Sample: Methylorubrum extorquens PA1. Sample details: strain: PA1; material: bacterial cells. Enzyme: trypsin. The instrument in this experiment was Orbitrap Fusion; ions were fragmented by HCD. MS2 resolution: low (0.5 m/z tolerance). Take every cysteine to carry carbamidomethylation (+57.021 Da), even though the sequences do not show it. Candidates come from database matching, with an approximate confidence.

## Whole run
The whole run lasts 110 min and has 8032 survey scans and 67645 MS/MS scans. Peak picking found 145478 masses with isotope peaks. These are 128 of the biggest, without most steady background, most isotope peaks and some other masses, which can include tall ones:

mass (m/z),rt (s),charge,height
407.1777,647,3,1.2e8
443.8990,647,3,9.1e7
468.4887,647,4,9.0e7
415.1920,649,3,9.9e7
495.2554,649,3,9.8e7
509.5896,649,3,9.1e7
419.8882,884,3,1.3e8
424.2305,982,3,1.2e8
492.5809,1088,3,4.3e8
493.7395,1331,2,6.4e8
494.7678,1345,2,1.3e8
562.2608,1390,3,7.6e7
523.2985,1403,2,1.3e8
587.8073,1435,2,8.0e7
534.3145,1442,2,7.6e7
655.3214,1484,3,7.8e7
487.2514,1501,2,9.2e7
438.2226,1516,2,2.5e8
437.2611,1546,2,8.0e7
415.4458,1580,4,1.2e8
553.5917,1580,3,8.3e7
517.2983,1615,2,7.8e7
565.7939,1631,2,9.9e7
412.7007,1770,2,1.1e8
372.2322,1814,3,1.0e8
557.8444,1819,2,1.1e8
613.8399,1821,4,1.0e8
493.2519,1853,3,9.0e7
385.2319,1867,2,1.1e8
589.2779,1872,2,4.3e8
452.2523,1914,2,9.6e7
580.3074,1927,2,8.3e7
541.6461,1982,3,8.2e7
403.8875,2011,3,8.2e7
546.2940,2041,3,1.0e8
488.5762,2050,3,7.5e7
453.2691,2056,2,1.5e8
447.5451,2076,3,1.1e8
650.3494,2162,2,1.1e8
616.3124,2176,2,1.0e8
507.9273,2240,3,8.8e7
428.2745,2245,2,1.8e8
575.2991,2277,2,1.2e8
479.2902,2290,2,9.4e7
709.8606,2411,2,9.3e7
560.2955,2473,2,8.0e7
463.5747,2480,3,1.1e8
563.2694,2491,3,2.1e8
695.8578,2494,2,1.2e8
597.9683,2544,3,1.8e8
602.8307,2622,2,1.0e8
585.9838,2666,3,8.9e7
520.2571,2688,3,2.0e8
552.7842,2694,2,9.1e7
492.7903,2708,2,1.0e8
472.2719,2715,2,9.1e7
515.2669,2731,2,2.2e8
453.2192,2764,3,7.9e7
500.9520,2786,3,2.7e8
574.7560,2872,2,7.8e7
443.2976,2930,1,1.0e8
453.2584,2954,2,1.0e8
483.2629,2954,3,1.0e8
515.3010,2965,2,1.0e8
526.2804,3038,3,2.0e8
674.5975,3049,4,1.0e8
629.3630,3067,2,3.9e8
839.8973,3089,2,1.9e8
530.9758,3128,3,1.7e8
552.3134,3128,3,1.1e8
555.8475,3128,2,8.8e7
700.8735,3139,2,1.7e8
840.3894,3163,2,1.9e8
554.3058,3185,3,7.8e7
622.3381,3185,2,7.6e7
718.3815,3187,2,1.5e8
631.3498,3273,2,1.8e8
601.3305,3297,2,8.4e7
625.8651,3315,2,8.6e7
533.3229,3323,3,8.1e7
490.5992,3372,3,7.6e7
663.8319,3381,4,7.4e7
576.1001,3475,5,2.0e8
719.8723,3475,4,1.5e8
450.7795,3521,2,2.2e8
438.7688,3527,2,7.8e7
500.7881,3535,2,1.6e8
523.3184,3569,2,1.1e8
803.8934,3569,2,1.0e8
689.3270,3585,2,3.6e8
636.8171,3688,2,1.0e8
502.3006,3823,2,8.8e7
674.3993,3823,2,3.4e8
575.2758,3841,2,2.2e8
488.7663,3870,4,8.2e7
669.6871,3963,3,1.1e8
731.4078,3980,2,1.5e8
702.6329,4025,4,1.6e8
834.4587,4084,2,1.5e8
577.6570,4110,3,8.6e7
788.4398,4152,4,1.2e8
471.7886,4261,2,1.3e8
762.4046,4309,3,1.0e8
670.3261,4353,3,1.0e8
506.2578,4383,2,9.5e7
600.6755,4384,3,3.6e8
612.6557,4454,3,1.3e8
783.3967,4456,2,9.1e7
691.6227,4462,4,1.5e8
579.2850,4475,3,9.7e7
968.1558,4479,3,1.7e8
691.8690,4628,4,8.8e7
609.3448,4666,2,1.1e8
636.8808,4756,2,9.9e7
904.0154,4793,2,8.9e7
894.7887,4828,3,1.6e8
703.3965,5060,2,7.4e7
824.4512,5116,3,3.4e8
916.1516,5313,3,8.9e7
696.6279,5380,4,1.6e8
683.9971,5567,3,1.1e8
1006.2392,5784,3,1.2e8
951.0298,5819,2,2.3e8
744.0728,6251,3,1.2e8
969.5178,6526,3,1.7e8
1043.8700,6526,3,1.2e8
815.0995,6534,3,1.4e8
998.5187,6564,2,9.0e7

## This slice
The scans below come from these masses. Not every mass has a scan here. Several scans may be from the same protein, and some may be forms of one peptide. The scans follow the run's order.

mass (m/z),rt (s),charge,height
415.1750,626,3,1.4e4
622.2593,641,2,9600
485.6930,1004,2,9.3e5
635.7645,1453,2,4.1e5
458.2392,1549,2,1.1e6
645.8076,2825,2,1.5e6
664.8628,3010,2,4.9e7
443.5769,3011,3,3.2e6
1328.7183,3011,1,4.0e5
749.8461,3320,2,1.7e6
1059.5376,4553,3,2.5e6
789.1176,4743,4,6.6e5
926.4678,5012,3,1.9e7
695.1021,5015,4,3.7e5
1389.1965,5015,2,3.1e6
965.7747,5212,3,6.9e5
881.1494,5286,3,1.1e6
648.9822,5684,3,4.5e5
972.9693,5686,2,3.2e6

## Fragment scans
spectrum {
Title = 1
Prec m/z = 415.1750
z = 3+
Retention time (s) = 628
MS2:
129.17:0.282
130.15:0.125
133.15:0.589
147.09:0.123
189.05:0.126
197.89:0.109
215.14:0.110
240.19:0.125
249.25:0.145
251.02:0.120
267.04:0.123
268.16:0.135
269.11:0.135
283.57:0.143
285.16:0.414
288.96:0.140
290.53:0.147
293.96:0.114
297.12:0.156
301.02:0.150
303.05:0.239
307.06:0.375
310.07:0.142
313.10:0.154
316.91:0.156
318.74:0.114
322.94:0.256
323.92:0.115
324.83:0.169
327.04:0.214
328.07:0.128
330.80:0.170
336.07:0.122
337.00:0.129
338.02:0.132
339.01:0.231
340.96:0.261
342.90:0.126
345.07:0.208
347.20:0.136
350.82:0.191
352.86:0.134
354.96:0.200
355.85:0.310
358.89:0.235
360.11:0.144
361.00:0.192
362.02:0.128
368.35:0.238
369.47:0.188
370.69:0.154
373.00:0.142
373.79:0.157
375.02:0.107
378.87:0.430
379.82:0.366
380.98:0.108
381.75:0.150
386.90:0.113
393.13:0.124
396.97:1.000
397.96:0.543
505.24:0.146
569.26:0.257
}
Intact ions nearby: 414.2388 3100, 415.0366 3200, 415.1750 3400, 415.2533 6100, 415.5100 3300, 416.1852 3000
Marked peaks: y1+ +K 147.09, y2+ +C 307.06, y4+ +M(+15.99)D 569.26, y4++ 285.16, y5++ +M 350.82, y6++ +G 378.87
Proposed peptides:
- EKTGAGMM(+15.99)DCK, fair
- EKTGAGM(+15.99)MDCK, speculative
The fragments leave the site open.
Source protein: Elongation factor Ts (tsf, A9W4G4, Methylorubrum extorquens)

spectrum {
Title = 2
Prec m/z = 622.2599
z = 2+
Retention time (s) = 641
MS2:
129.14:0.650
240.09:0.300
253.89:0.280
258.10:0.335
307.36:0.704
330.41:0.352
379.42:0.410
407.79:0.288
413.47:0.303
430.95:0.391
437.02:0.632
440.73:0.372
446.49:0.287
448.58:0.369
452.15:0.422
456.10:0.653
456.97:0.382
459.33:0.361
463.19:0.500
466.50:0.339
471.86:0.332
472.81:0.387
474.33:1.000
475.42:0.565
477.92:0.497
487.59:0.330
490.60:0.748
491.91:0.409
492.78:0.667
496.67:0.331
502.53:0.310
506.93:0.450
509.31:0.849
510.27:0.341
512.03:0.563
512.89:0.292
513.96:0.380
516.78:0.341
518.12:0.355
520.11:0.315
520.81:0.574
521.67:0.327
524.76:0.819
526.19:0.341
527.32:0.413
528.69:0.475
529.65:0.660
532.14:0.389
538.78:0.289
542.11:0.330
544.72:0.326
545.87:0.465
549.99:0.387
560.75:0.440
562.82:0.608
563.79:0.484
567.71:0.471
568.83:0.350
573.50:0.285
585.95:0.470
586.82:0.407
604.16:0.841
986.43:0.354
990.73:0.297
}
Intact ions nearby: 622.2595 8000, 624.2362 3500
Marked peaks: y6++ 379.42, y9+ +TGA 986.43, b2+ +EK 258.10, y1-H2O+ 129.14, b2-H2O+ 240.09
Proposed peptides:
- EKTGAGMM(+15.99)DCK, fair
- EKTGAGM(+15.99)MDCK, speculative
The fragments leave the site open.
Source protein: Elongation factor Ts (tsf, A9W4G4, Methylorubrum extorquens)

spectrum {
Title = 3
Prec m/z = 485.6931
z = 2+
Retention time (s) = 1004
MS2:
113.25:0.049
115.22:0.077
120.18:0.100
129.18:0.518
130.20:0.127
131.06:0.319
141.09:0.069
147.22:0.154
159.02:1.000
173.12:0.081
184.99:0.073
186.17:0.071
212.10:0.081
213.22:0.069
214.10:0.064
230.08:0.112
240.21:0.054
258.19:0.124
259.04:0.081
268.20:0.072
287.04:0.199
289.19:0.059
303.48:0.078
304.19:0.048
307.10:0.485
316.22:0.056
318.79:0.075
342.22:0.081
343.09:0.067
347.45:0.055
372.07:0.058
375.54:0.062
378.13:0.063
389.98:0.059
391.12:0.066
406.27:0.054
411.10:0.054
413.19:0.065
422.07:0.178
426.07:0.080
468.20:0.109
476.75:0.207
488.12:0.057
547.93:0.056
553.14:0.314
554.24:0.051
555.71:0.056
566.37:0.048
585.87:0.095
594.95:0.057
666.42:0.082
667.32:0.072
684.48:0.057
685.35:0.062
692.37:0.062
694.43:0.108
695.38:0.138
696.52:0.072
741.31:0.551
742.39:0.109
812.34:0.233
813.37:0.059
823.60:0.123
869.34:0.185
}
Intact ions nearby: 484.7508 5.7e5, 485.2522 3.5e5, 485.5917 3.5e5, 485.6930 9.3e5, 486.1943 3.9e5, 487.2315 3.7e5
Marked peaks: y1+ +K 147.22, y2+ +C 307.10, y3+ +D 422.07, y4+ +M 553.14, y6+ +GM 741.31, y7+ +A 812.34, y8+ +G 869.34, b2+ +TG 159.02, b3+ +A 230.08, b4+ +G 287.04, y1-H2O+ 129.18, y2-H2O+ 289.19, b2-H2O+ 141.09, b3-H2O+ 212.10, a2+ 131.06, prec-H2O++ 476.75, y4+ iso1 554.24, y6+ iso1 742.39, y7+ iso1 813.37
Proposed peptides:
- TGAGMMDCK, firm
Source protein: Elongation factor Ts (tsf, A9W4G4, Methylorubrum extorquens)

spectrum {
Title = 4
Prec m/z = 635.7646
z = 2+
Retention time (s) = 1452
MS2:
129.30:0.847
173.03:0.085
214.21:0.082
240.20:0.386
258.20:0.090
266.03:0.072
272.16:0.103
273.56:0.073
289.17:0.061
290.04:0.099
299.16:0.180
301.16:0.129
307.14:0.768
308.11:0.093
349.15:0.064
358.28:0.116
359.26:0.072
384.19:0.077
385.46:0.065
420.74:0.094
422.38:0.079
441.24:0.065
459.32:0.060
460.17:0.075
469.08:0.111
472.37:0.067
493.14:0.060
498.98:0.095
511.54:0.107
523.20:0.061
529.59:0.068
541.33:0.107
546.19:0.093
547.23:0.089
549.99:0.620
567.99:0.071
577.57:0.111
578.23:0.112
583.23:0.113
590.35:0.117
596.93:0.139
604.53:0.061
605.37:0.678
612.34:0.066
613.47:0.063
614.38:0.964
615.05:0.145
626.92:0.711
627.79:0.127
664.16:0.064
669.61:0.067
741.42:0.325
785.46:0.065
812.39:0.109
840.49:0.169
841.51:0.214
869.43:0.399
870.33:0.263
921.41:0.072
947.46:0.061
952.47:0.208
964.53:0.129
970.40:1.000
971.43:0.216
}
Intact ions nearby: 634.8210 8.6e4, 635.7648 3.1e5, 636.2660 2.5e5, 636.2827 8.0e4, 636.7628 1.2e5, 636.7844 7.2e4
Against scan 3, this peptide measures about 300.14 Da heavier. Shared peaks include that scan's y2+, y3+, y6+, y7+ and y8+. Shifted by that mass: that scan's b2+ to 459.32 (b4+ here).
Marked peaks: y2+ +CK 307.14, y3+ +D 422.38, y6+ +GMM 741.42, y7+ +A 812.39, y8+ +G 869.43, y9+ +T 970.40, y10++ +K 549.99, b1+ +(+43.01)-E 173.03, b2+ +K 301.16, b4+ +TG 459.32, b9+ 964.53, y1-H2O+ 129.30, y2-H2O+ 289.17, y9-H2O+ 952.47, b3-H2O+ 384.19, b4-H2O+ 441.24, b9-NH3+ 947.46, prec-H2O++ 626.92, y8+ iso1 870.33, y9+ iso1 971.43
Proposed peptides:
- (+43.01)-EKTGAGMMDCK, fair
Source protein: Elongation factor Ts (tsf, A9W4G4, Methylorubrum extorquens), if the peptide is right

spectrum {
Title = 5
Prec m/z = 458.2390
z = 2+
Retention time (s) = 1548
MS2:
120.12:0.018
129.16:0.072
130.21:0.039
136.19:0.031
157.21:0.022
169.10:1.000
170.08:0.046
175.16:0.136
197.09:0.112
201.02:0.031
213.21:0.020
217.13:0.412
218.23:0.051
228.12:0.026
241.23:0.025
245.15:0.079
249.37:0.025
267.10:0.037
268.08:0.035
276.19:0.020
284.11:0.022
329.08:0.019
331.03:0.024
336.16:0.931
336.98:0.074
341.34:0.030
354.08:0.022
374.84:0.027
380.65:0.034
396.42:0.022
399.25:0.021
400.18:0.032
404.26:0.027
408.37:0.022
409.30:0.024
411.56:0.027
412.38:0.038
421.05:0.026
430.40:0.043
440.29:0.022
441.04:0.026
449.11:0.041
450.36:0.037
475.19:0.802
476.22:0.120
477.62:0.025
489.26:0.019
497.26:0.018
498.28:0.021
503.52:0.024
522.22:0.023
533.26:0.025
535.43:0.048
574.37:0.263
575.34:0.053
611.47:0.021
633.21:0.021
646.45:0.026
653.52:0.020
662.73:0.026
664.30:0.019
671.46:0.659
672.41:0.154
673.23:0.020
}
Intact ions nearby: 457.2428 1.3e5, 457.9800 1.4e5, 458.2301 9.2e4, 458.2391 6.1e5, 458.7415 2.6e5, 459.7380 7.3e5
Marked peaks: y1+ +R 175.16, y3+ +ND 404.26, y4+ +A 475.19, y5+ +V 574.37, y6+ +P 671.46, y6++ 336.16, b2+ +LM 245.15, a2+ 217.13, y4+ iso1 476.22, y5+ iso1 575.34, y6+ iso1 672.41
Proposed peptides:
- LMPVANDR, firm
Source protein: Beta-ketoacyl-ACP synthase (KEC54_26090, A0AAX3WDR4, Methylorubrum extorquens)

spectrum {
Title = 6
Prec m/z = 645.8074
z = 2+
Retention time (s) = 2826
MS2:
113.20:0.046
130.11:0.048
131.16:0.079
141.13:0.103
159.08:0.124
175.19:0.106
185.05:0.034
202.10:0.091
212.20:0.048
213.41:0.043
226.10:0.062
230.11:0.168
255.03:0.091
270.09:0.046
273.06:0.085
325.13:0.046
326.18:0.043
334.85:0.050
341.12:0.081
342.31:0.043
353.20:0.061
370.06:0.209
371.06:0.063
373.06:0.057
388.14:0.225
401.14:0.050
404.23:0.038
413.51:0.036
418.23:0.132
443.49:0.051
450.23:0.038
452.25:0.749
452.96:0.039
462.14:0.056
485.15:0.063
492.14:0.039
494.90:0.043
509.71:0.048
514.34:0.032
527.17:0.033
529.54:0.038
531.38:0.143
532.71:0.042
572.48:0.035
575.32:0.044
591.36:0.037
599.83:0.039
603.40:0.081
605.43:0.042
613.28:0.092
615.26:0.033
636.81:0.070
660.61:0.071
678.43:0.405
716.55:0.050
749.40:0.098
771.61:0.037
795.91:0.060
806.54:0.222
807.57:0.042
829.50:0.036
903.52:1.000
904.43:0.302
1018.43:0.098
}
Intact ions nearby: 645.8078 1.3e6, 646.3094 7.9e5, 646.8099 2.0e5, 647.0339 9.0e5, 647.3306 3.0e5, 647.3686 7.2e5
Marked peaks: y1+ +R 175.19, y3+ +NE 418.23, y4+ +L 531.38, y5+ +F 678.43, y6+ +A 749.40, y7+ +G 806.54, y8+ +P 903.52, y8++ 452.25, y9+ +D 1018.43, b2+ +GT 159.08, b3+ +N 273.06, b4+ +D 388.14, b5+ +P 485.15, b7+ +GA 613.28, y3-NH3+ 401.14, b2-H2O+ 141.13, b3-H2O+ 255.03, b4-H2O+ 370.06, a2+ 131.16, y7+ iso1 807.57, y8+ iso1 904.43
Proposed peptides:
- GTNDPGAFLNER, firm
Source protein: Beta-ketoacyl-ACP synthase (KEC54_26090, A0AAX3WDR4, Methylorubrum extorquens)

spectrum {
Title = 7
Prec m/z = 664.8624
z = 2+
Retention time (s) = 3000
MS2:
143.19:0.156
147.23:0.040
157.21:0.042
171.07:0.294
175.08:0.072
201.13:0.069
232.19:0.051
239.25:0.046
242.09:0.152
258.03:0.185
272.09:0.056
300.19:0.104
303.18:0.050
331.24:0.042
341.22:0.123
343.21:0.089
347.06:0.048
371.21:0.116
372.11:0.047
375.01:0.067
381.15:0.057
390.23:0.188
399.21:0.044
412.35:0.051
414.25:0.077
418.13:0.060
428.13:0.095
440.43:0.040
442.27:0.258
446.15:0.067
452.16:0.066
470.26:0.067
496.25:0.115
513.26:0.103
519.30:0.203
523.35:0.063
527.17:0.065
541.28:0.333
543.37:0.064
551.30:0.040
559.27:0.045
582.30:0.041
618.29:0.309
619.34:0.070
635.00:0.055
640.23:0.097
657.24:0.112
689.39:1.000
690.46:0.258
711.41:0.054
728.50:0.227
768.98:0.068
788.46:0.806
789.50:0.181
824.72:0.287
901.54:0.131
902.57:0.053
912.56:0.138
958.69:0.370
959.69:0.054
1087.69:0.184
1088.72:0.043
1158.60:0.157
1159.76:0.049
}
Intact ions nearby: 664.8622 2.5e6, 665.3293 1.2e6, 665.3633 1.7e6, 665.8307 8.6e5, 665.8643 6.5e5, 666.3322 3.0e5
Marked peaks: y1+ +R 175.08, y2+ +G 232.19, y3+ +A 303.18, y4+ +S 390.23, y5+ +E 519.30, y6+ +V 618.29, y7+ +A 689.39, y8+ +V 788.46, y9+ +L 901.54, y10+ +G 958.69, y11+ +E 1087.69, y12+ +A 1158.60, b2+ +VA 171.07, b3+ +A 242.09, b4+ +E 371.21, b5+ +G 428.13, b6+ +L 541.28, b8+ +VA 711.41, y1-H2O+ 157.21, y9-H2O++ 442.27, b6-H2O+ 523.35, a2+ 143.19, a4+ 343.21, a6+ 513.26, y6+ iso1 619.34, y7+ iso1 690.46, y8+ iso1 789.50, y9+ iso1 902.57, y10+ iso1 959.69, y11+ iso1 1088.72, y12+ iso1 1159.76
Proposed peptides:
- VAAEGLVAVESAGR, firm
Source protein: Elongation factor Ts (tsf, A9W4G4, Methylorubrum extorquens)

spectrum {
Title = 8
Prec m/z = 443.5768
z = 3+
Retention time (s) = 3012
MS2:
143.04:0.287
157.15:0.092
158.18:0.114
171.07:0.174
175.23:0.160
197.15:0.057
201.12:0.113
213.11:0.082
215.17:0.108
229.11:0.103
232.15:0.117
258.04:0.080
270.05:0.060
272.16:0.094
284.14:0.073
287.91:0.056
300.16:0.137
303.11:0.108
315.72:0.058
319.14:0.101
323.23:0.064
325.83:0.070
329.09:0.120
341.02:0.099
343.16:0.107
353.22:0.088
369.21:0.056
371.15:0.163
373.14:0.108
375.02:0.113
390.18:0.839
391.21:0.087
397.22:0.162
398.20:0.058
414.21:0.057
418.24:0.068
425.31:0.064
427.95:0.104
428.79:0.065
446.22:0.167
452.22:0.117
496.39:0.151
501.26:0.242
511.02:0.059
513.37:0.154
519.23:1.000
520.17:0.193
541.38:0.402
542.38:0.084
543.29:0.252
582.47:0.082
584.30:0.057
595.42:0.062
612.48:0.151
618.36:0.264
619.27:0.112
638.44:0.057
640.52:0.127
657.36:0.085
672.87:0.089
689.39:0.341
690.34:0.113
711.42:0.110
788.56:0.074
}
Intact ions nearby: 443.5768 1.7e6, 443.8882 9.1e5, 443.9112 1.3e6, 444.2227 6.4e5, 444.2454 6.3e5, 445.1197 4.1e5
Same neutral mass as scan 7, in a different charge state and at about the same time. The peaks in common include that scan's y1+, y2+, y3+, y4+, y5+, y6+, y7+ and y8+.
Marked peaks: y1+ +R 175.23, y2+ +G 232.15, y3+ +A 303.11, y4+ +S 390.18, y5+ +E 519.23, y6+ +V 618.36, y7+ +A 689.39, y8+ +V 788.56, b2+ +VA 171.07, b4+ +AE 371.15, b6+ +GL 541.38, b7+ +V 640.52, b8+ +A 711.42, y1-H2O+ 157.15, y5-H2O+ 501.26, b4-H2O+ 353.22, a2+ 143.04, y4+ iso1 391.21, y5+ iso1 520.17, b6+ iso1 542.38, y6+ iso1 619.27, y7+ iso1 690.34
Proposed peptides:
- VAAEGLVAVESAGR, firm
Source protein: Elongation factor Ts (tsf, A9W4G4, Methylorubrum extorquens)

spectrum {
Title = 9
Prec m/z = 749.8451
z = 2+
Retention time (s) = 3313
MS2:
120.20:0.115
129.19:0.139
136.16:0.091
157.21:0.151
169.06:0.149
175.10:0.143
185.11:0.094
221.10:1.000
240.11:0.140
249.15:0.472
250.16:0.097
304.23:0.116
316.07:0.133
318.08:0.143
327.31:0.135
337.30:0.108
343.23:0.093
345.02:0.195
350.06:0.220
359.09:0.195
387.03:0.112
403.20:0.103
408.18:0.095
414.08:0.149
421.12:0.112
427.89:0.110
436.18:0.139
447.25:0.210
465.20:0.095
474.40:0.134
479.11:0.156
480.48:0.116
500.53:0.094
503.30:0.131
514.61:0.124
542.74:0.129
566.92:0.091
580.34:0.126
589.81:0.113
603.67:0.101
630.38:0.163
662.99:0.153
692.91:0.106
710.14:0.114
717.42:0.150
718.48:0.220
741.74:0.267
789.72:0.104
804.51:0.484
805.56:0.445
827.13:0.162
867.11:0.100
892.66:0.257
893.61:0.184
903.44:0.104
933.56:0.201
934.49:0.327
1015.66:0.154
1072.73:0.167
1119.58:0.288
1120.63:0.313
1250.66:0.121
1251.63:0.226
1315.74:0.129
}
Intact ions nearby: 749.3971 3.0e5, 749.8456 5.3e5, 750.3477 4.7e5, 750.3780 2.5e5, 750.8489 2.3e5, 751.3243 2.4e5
Marked peaks: y1+ +R 175.10, y4+ +DAL 474.40, y6+ +GV 630.38, y7+ +S 717.42, y8+ +S 804.51, y9+ +E 933.56, y11+ +GE 1119.58, y12+ +M 1250.66, b2+ +TF 249.15, y1-H2O+ 157.21, a2+ 221.10, imm. F 120.20
Proposed peptides:
- TFMGEESSGVDALR, firm
Source protein: Beta-ketoacyl-ACP synthase (KEC54_26090, A0AAX3WDR4, Methylorubrum extorquens)

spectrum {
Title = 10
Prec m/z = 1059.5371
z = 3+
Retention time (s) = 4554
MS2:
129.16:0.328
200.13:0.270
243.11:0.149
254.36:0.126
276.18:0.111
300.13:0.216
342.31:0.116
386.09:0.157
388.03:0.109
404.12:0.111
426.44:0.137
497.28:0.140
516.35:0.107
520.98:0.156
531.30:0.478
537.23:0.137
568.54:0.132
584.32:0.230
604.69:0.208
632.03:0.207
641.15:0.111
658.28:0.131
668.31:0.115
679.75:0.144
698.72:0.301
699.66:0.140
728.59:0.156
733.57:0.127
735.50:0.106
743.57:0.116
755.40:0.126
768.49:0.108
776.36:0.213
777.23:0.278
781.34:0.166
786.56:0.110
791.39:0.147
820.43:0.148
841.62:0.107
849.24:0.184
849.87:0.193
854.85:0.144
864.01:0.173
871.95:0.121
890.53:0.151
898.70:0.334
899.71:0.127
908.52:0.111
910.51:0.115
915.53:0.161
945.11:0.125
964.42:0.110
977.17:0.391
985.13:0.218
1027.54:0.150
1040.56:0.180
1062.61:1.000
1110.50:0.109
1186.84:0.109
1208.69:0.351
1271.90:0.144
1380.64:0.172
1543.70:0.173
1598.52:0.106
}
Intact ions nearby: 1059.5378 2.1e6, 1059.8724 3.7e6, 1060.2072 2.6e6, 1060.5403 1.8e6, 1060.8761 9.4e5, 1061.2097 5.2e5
Marked peaks: y2+ +EK 276.18, y3+ +Q 404.12, y6+ +ETV 733.57, y7+ +S 820.43, y9+ +GS 964.42, y10++ +P 531.30, y11+ +F 1208.69, y13+ +AT 1380.64, b6+ 584.32, b10+ 1027.54, b18++ 898.70, b20++ +AT 985.13, y1-H2O+ 129.16
Proposed peptides:
- EAAKLALNTDGTLEGLQAATFPGSSETVQEK, good
Source protein: Elongation factor Ts (tsf, A9W4G4, Methylorubrum extorquens)

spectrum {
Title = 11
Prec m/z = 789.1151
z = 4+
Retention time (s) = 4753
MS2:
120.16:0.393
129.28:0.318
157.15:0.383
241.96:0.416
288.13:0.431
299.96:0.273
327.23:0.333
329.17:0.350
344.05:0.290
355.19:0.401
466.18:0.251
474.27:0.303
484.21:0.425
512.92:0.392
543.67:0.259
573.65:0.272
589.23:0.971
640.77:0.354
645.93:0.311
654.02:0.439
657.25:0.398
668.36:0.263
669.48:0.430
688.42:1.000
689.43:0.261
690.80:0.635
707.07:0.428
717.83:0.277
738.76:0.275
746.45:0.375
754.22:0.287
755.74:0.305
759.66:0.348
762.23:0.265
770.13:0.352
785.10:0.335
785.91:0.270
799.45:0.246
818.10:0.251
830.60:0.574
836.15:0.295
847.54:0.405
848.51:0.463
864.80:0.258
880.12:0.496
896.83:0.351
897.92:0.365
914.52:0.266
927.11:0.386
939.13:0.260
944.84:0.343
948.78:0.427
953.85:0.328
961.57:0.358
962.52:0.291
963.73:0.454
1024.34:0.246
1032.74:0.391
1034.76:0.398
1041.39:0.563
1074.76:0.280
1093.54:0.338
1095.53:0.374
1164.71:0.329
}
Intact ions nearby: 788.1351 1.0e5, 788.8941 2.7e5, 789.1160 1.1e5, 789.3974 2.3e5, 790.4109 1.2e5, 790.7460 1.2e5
Marked peaks: y2+ +LR 288.13, y3+ +W 474.27, y4+ +D 589.23, y5+ +V 688.42, y7+ +AA 830.60, y17++ 944.84, b13++ 669.48, b16++ +LNE 847.54, b17++ +T 897.92, b20++ +N(+0.98)GD 1041.39, y1-H2O+ 157.15, y5+ iso1 689.43
Proposed peptides:
- EKTGAGMMDCKGALNETN(+0.98)GDLEAAVDWLR, fair
- EKTGAGMMDCKGALN(+0.98)ETNGDLEAAVDWLR, speculative
The fragments leave the site open.
Source protein: Elongation factor Ts (tsf, A9W4G4, Methylorubrum extorquens)

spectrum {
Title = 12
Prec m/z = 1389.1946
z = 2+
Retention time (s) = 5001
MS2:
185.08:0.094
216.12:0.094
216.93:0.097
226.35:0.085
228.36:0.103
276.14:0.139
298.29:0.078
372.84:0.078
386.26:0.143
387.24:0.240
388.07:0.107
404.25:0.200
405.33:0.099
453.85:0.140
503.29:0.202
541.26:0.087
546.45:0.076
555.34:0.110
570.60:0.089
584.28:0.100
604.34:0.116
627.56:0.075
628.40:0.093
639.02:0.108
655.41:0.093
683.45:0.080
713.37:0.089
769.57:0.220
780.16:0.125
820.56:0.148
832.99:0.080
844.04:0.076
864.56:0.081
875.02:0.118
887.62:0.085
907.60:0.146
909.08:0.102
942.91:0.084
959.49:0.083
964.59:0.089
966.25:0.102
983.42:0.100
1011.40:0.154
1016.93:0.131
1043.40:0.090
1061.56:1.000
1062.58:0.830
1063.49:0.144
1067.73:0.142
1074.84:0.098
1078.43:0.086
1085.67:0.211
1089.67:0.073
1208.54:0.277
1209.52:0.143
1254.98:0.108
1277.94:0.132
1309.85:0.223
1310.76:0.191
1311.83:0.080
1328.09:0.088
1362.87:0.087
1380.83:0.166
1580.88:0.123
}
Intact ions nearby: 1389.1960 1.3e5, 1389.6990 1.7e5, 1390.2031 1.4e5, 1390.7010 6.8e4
Compared with scan 10, the neutral mass is about 399.21 Da lighter. The peaks in common include that scan's y2+, y3+, y7+, y9+ and y11+. Shifted by that mass: that scan's b6+ to 185.08 (b2+ here), b10+ to 628.40 (b6+ here).
Marked peaks: y2+ +EK 276.14, y3+ +Q 404.25, y4+ +V 503.29, y5+ +T 604.34, y7+ +SE 820.56, y8+ +S 907.60, y9+ +G 964.59, y10+ +P 1061.56, y11+ +F 1208.54, y12+ +T 1309.85, b2+ +LA 185.08, b3+ +L 298.29, b6+ +NTD 628.40, b11+ 1085.67, y3-H2O+ 386.26, y3-NH3+ 387.24, b8-NH3+ 769.57, b10-NH3+ 1011.40, b11-H2O+ 1067.73, y10+ iso1 1062.58, y11+ iso1 1209.52, y12+ iso1 1310.76
Proposed peptides:
- LALNTDGTLEGLQAATFPGSSETVQEK, firm
Source protein: Elongation factor Ts (tsf, A9W4G4, Methylorubrum extorquens)

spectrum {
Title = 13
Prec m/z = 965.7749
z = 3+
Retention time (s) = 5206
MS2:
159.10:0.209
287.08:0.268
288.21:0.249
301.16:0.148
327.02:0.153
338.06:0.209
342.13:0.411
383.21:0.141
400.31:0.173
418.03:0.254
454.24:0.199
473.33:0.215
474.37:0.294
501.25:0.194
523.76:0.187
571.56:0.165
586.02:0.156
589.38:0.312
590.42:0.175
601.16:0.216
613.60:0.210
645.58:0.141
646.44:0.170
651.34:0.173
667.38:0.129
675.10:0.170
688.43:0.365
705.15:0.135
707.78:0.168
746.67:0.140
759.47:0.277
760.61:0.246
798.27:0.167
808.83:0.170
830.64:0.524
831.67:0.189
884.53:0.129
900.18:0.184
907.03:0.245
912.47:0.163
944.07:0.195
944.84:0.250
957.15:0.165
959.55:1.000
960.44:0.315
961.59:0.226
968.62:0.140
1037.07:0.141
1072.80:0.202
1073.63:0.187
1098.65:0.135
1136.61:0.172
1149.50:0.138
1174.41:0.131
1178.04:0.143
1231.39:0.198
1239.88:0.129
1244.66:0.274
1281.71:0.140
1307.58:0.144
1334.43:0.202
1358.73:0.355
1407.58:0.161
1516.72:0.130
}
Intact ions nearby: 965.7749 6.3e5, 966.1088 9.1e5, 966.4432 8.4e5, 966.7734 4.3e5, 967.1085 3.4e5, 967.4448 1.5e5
Marked peaks: y2+ +LR 288.21, y3+ +W 474.37, y4+ +D 589.38, y5+ +V 688.43, y6+ +A 759.47, y7+ +A 830.64, y8+ +E 959.55, y11+ +GDL 1244.66, y12+ +N 1358.73, y17++ 944.07, y21++ 1174.41, y22++ +M 1239.88, b4+ 287.08, b13+ 1307.58, b18++ 912.47, b5-H2O+ 400.31, y7+ iso1 831.67, y8+ iso1 960.44
Proposed peptides:
- TGAGMMDCKGALNETNGDLEAAVDWLR, firm
Source protein: Elongation factor Ts (tsf, A9W4G4, Methylorubrum extorquens)

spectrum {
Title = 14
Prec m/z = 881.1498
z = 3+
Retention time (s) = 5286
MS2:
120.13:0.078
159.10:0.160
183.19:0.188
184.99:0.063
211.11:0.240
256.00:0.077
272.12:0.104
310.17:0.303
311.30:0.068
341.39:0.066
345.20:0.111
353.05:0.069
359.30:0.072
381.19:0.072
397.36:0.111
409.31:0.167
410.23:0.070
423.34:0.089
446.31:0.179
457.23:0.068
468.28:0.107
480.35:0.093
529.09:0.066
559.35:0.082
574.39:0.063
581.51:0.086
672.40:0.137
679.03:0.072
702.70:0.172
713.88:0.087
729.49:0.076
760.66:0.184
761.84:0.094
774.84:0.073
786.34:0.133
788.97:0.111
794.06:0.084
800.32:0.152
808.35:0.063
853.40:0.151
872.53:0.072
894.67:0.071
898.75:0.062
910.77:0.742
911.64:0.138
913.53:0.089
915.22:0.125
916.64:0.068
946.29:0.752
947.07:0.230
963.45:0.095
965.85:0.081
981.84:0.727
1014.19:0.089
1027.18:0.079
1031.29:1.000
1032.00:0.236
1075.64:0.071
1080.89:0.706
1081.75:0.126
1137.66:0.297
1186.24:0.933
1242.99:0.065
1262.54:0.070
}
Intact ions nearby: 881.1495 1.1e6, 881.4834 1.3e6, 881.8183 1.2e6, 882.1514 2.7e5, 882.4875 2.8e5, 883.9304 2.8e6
Marked peaks: y3+ +GLR 345.20, y4+ +T 446.31, y5+ +L 559.35, y6+ +I 672.40, y8+ +GA 800.32, y14++ 760.66, y16++ +GE 853.40, y18++ +GG 910.77, y19++ +A 946.29, y20++ +A 981.84, y21++ +V 1031.29, y22++ +V 1080.89, b2+ +SA 159.10, b3+ +L 272.12, b6+ +PLV 581.51
Proposed peptides:
- SALPLVVAAGGGERDYAVDGAILTGLR, firm
Source protein: Beta-ketoacyl-ACP synthase (KEC54_26090, A0AAX3WDR4, Methylorubrum extorquens)

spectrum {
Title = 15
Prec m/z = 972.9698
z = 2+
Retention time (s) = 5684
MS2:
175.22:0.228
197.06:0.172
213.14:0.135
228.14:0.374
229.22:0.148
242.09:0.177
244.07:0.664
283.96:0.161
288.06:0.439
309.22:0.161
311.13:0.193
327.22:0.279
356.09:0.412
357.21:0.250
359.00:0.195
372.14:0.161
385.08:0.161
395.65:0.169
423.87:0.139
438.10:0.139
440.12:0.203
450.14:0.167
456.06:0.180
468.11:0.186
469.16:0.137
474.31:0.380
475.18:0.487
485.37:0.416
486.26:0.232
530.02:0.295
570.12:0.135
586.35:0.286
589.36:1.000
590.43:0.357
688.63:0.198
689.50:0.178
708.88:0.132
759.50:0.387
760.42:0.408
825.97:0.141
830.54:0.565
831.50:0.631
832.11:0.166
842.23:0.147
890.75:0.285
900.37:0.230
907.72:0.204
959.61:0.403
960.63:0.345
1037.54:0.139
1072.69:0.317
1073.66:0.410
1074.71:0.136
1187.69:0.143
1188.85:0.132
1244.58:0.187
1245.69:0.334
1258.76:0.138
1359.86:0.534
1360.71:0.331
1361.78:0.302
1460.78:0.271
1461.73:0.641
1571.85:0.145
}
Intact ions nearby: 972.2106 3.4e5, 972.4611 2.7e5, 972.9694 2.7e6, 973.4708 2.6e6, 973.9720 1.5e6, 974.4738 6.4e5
Against scan 13, the neutral mass is about 950.38 Da lighter. The peaks in common include that scan's y3+, y4+, y5+, y6+, y7+, y8+ and y11+.
Marked peaks: y1+ +R 175.22, y3+ +WL 474.31, y4+ +D 589.36, y5+ +V 688.63, y6+ +A 759.50, y7+ +A 830.54, y8+ +E 959.61, y9+ +L 1072.69, y10+ +D 1187.69, y11+ +G 1244.58, y12+ +N(+0.98) 1359.86, y13+ +T 1460.78, b3+ +GAL 242.09, b5+ +NE 485.37, b6+ +T 586.35, y14-H2O+ 1571.85, y4+ iso1 590.43, y10+ iso1 1188.85, y12+ iso1 1360.71
Proposed peptides:
- GALNETN(+0.98)GDLEAAVDWLR, good
Source protein: Elongation factor Ts (tsf, A9W4G4, Methylorubrum extorquens)

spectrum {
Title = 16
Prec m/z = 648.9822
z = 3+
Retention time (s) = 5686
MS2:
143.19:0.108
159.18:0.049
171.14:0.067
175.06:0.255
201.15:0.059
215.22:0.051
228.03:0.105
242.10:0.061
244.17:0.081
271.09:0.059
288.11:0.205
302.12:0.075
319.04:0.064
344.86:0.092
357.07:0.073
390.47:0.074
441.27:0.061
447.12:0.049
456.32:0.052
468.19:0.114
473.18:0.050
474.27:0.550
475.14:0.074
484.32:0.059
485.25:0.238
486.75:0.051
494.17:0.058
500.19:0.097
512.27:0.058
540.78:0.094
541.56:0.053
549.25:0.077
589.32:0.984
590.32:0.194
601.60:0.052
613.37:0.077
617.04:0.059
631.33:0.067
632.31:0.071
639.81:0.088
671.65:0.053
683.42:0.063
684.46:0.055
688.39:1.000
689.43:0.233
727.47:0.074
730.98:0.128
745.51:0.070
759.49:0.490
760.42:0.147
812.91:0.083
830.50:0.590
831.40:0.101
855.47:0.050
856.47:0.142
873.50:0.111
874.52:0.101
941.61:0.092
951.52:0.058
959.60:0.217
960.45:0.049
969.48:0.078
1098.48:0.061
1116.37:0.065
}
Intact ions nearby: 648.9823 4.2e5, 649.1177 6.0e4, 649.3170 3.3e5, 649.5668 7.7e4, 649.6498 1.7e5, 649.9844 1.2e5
Same neutral mass as scan 15, at another charge and at about the same time. Shared peaks include scan 15's b5+, y1+, y3+, y4+, y5+, y6+, y7+ and y8+.
Marked peaks: y1+ +R 175.06, y2+ +L 288.11, y3+ +W 474.27, y4+ +D 589.32, y5+ +V 688.39, y5++ 344.86, y6+ +A 759.49, y7+ +A 830.50, y8+ +E 959.60, y13++ 730.98, b3+ +GAL 242.10, b5+ +NE 485.25, b9+ 873.50, y3-H2O+ 456.32, b5-NH3+ 468.19, b11-NH3+ 1098.48, b11-H2O++ 549.25, b15-H2O++ 727.47, imm. W 159.18, y3+ iso1 475.14, y4+ iso1 590.32, y5+ iso1 689.43, y6+ iso1 760.42, y7+ iso1 831.40, y8+ iso1 960.45
Proposed peptides:
- GALNETN(+0.98)GDLEAAVDWLR, good
Source protein: Elongation factor Ts (tsf, A9W4G4, Methylorubrum extorquens)

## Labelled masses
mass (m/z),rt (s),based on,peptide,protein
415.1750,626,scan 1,EKTGAGMM(+15.99)DCK (site uncertain),tsf
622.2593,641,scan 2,EKTGAGMM(+15.99)DCK (site uncertain),tsf
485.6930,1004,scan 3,TGAGMMDCK,tsf
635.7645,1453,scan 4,(+43.01)-EKTGAGMMDCK (uncertain),"tsf, if the peptide is right"
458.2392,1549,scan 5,LMPVANDR,Beta-ketoacyl-ACP synthase (A0AAX3WDR4)
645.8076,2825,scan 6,GTNDPGAFLNER,Beta-ketoacyl-ACP synthase (A0AAX3WDR4)
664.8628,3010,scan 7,VAAEGLVAVESAGR,tsf
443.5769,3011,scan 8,VAAEGLVAVESAGR,tsf
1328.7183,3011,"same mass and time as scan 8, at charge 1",VAAEGLVAVESAGR,tsf
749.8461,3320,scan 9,TFMGEESSGVDALR,Beta-ketoacyl-ACP synthase (A0AAX3WDR4)
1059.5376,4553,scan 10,EAAKLALNTDGTLEGLQAATFPGSSETVQEK,tsf
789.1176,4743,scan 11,EKTGAGMMDCKGALNETN(+0.98)GDLEAAVDWLR (site uncertain),tsf
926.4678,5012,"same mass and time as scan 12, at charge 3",LALNTDGTLEGLQAATFPGSSETVQEK,tsf
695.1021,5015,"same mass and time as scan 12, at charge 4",LALNTDGTLEGLQAATFPGSSETVQEK,tsf
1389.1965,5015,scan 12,LALNTDGTLEGLQAATFPGSSETVQEK,tsf
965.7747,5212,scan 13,TGAGMMDCKGALNETNGDLEAAVDWLR,tsf
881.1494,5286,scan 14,SALPLVVAAGGGERDYAVDGAILTGLR,Beta-ketoacyl-ACP synthase (A0AAX3WDR4)
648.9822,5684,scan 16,GALNETN(+0.98)GDLEAAVDWLR,tsf
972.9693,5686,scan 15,GALNETN(+0.98)GDLEAAVDWLR,tsf

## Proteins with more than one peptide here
- Scans 1, 2, 3, 7, 8, 10, 11, 12, 13, 15 and 16: 8 peptides of Elongation factor Ts (tsf, A9W4G4, Methylorubrum extorquens). These scans cover residues 14-42, 56-69 and 95-125 of its 306 residues. Scan 4 may belong here too.
- Scans 5, 6, 9 and 14: 4 peptides of Beta-ketoacyl-ACP synthase (KEC54_26090, A0AAX3WDR4, Methylorubrum extorquens). These scans cover residues 103-141, 175-188 and 272-279 of its 386 residues.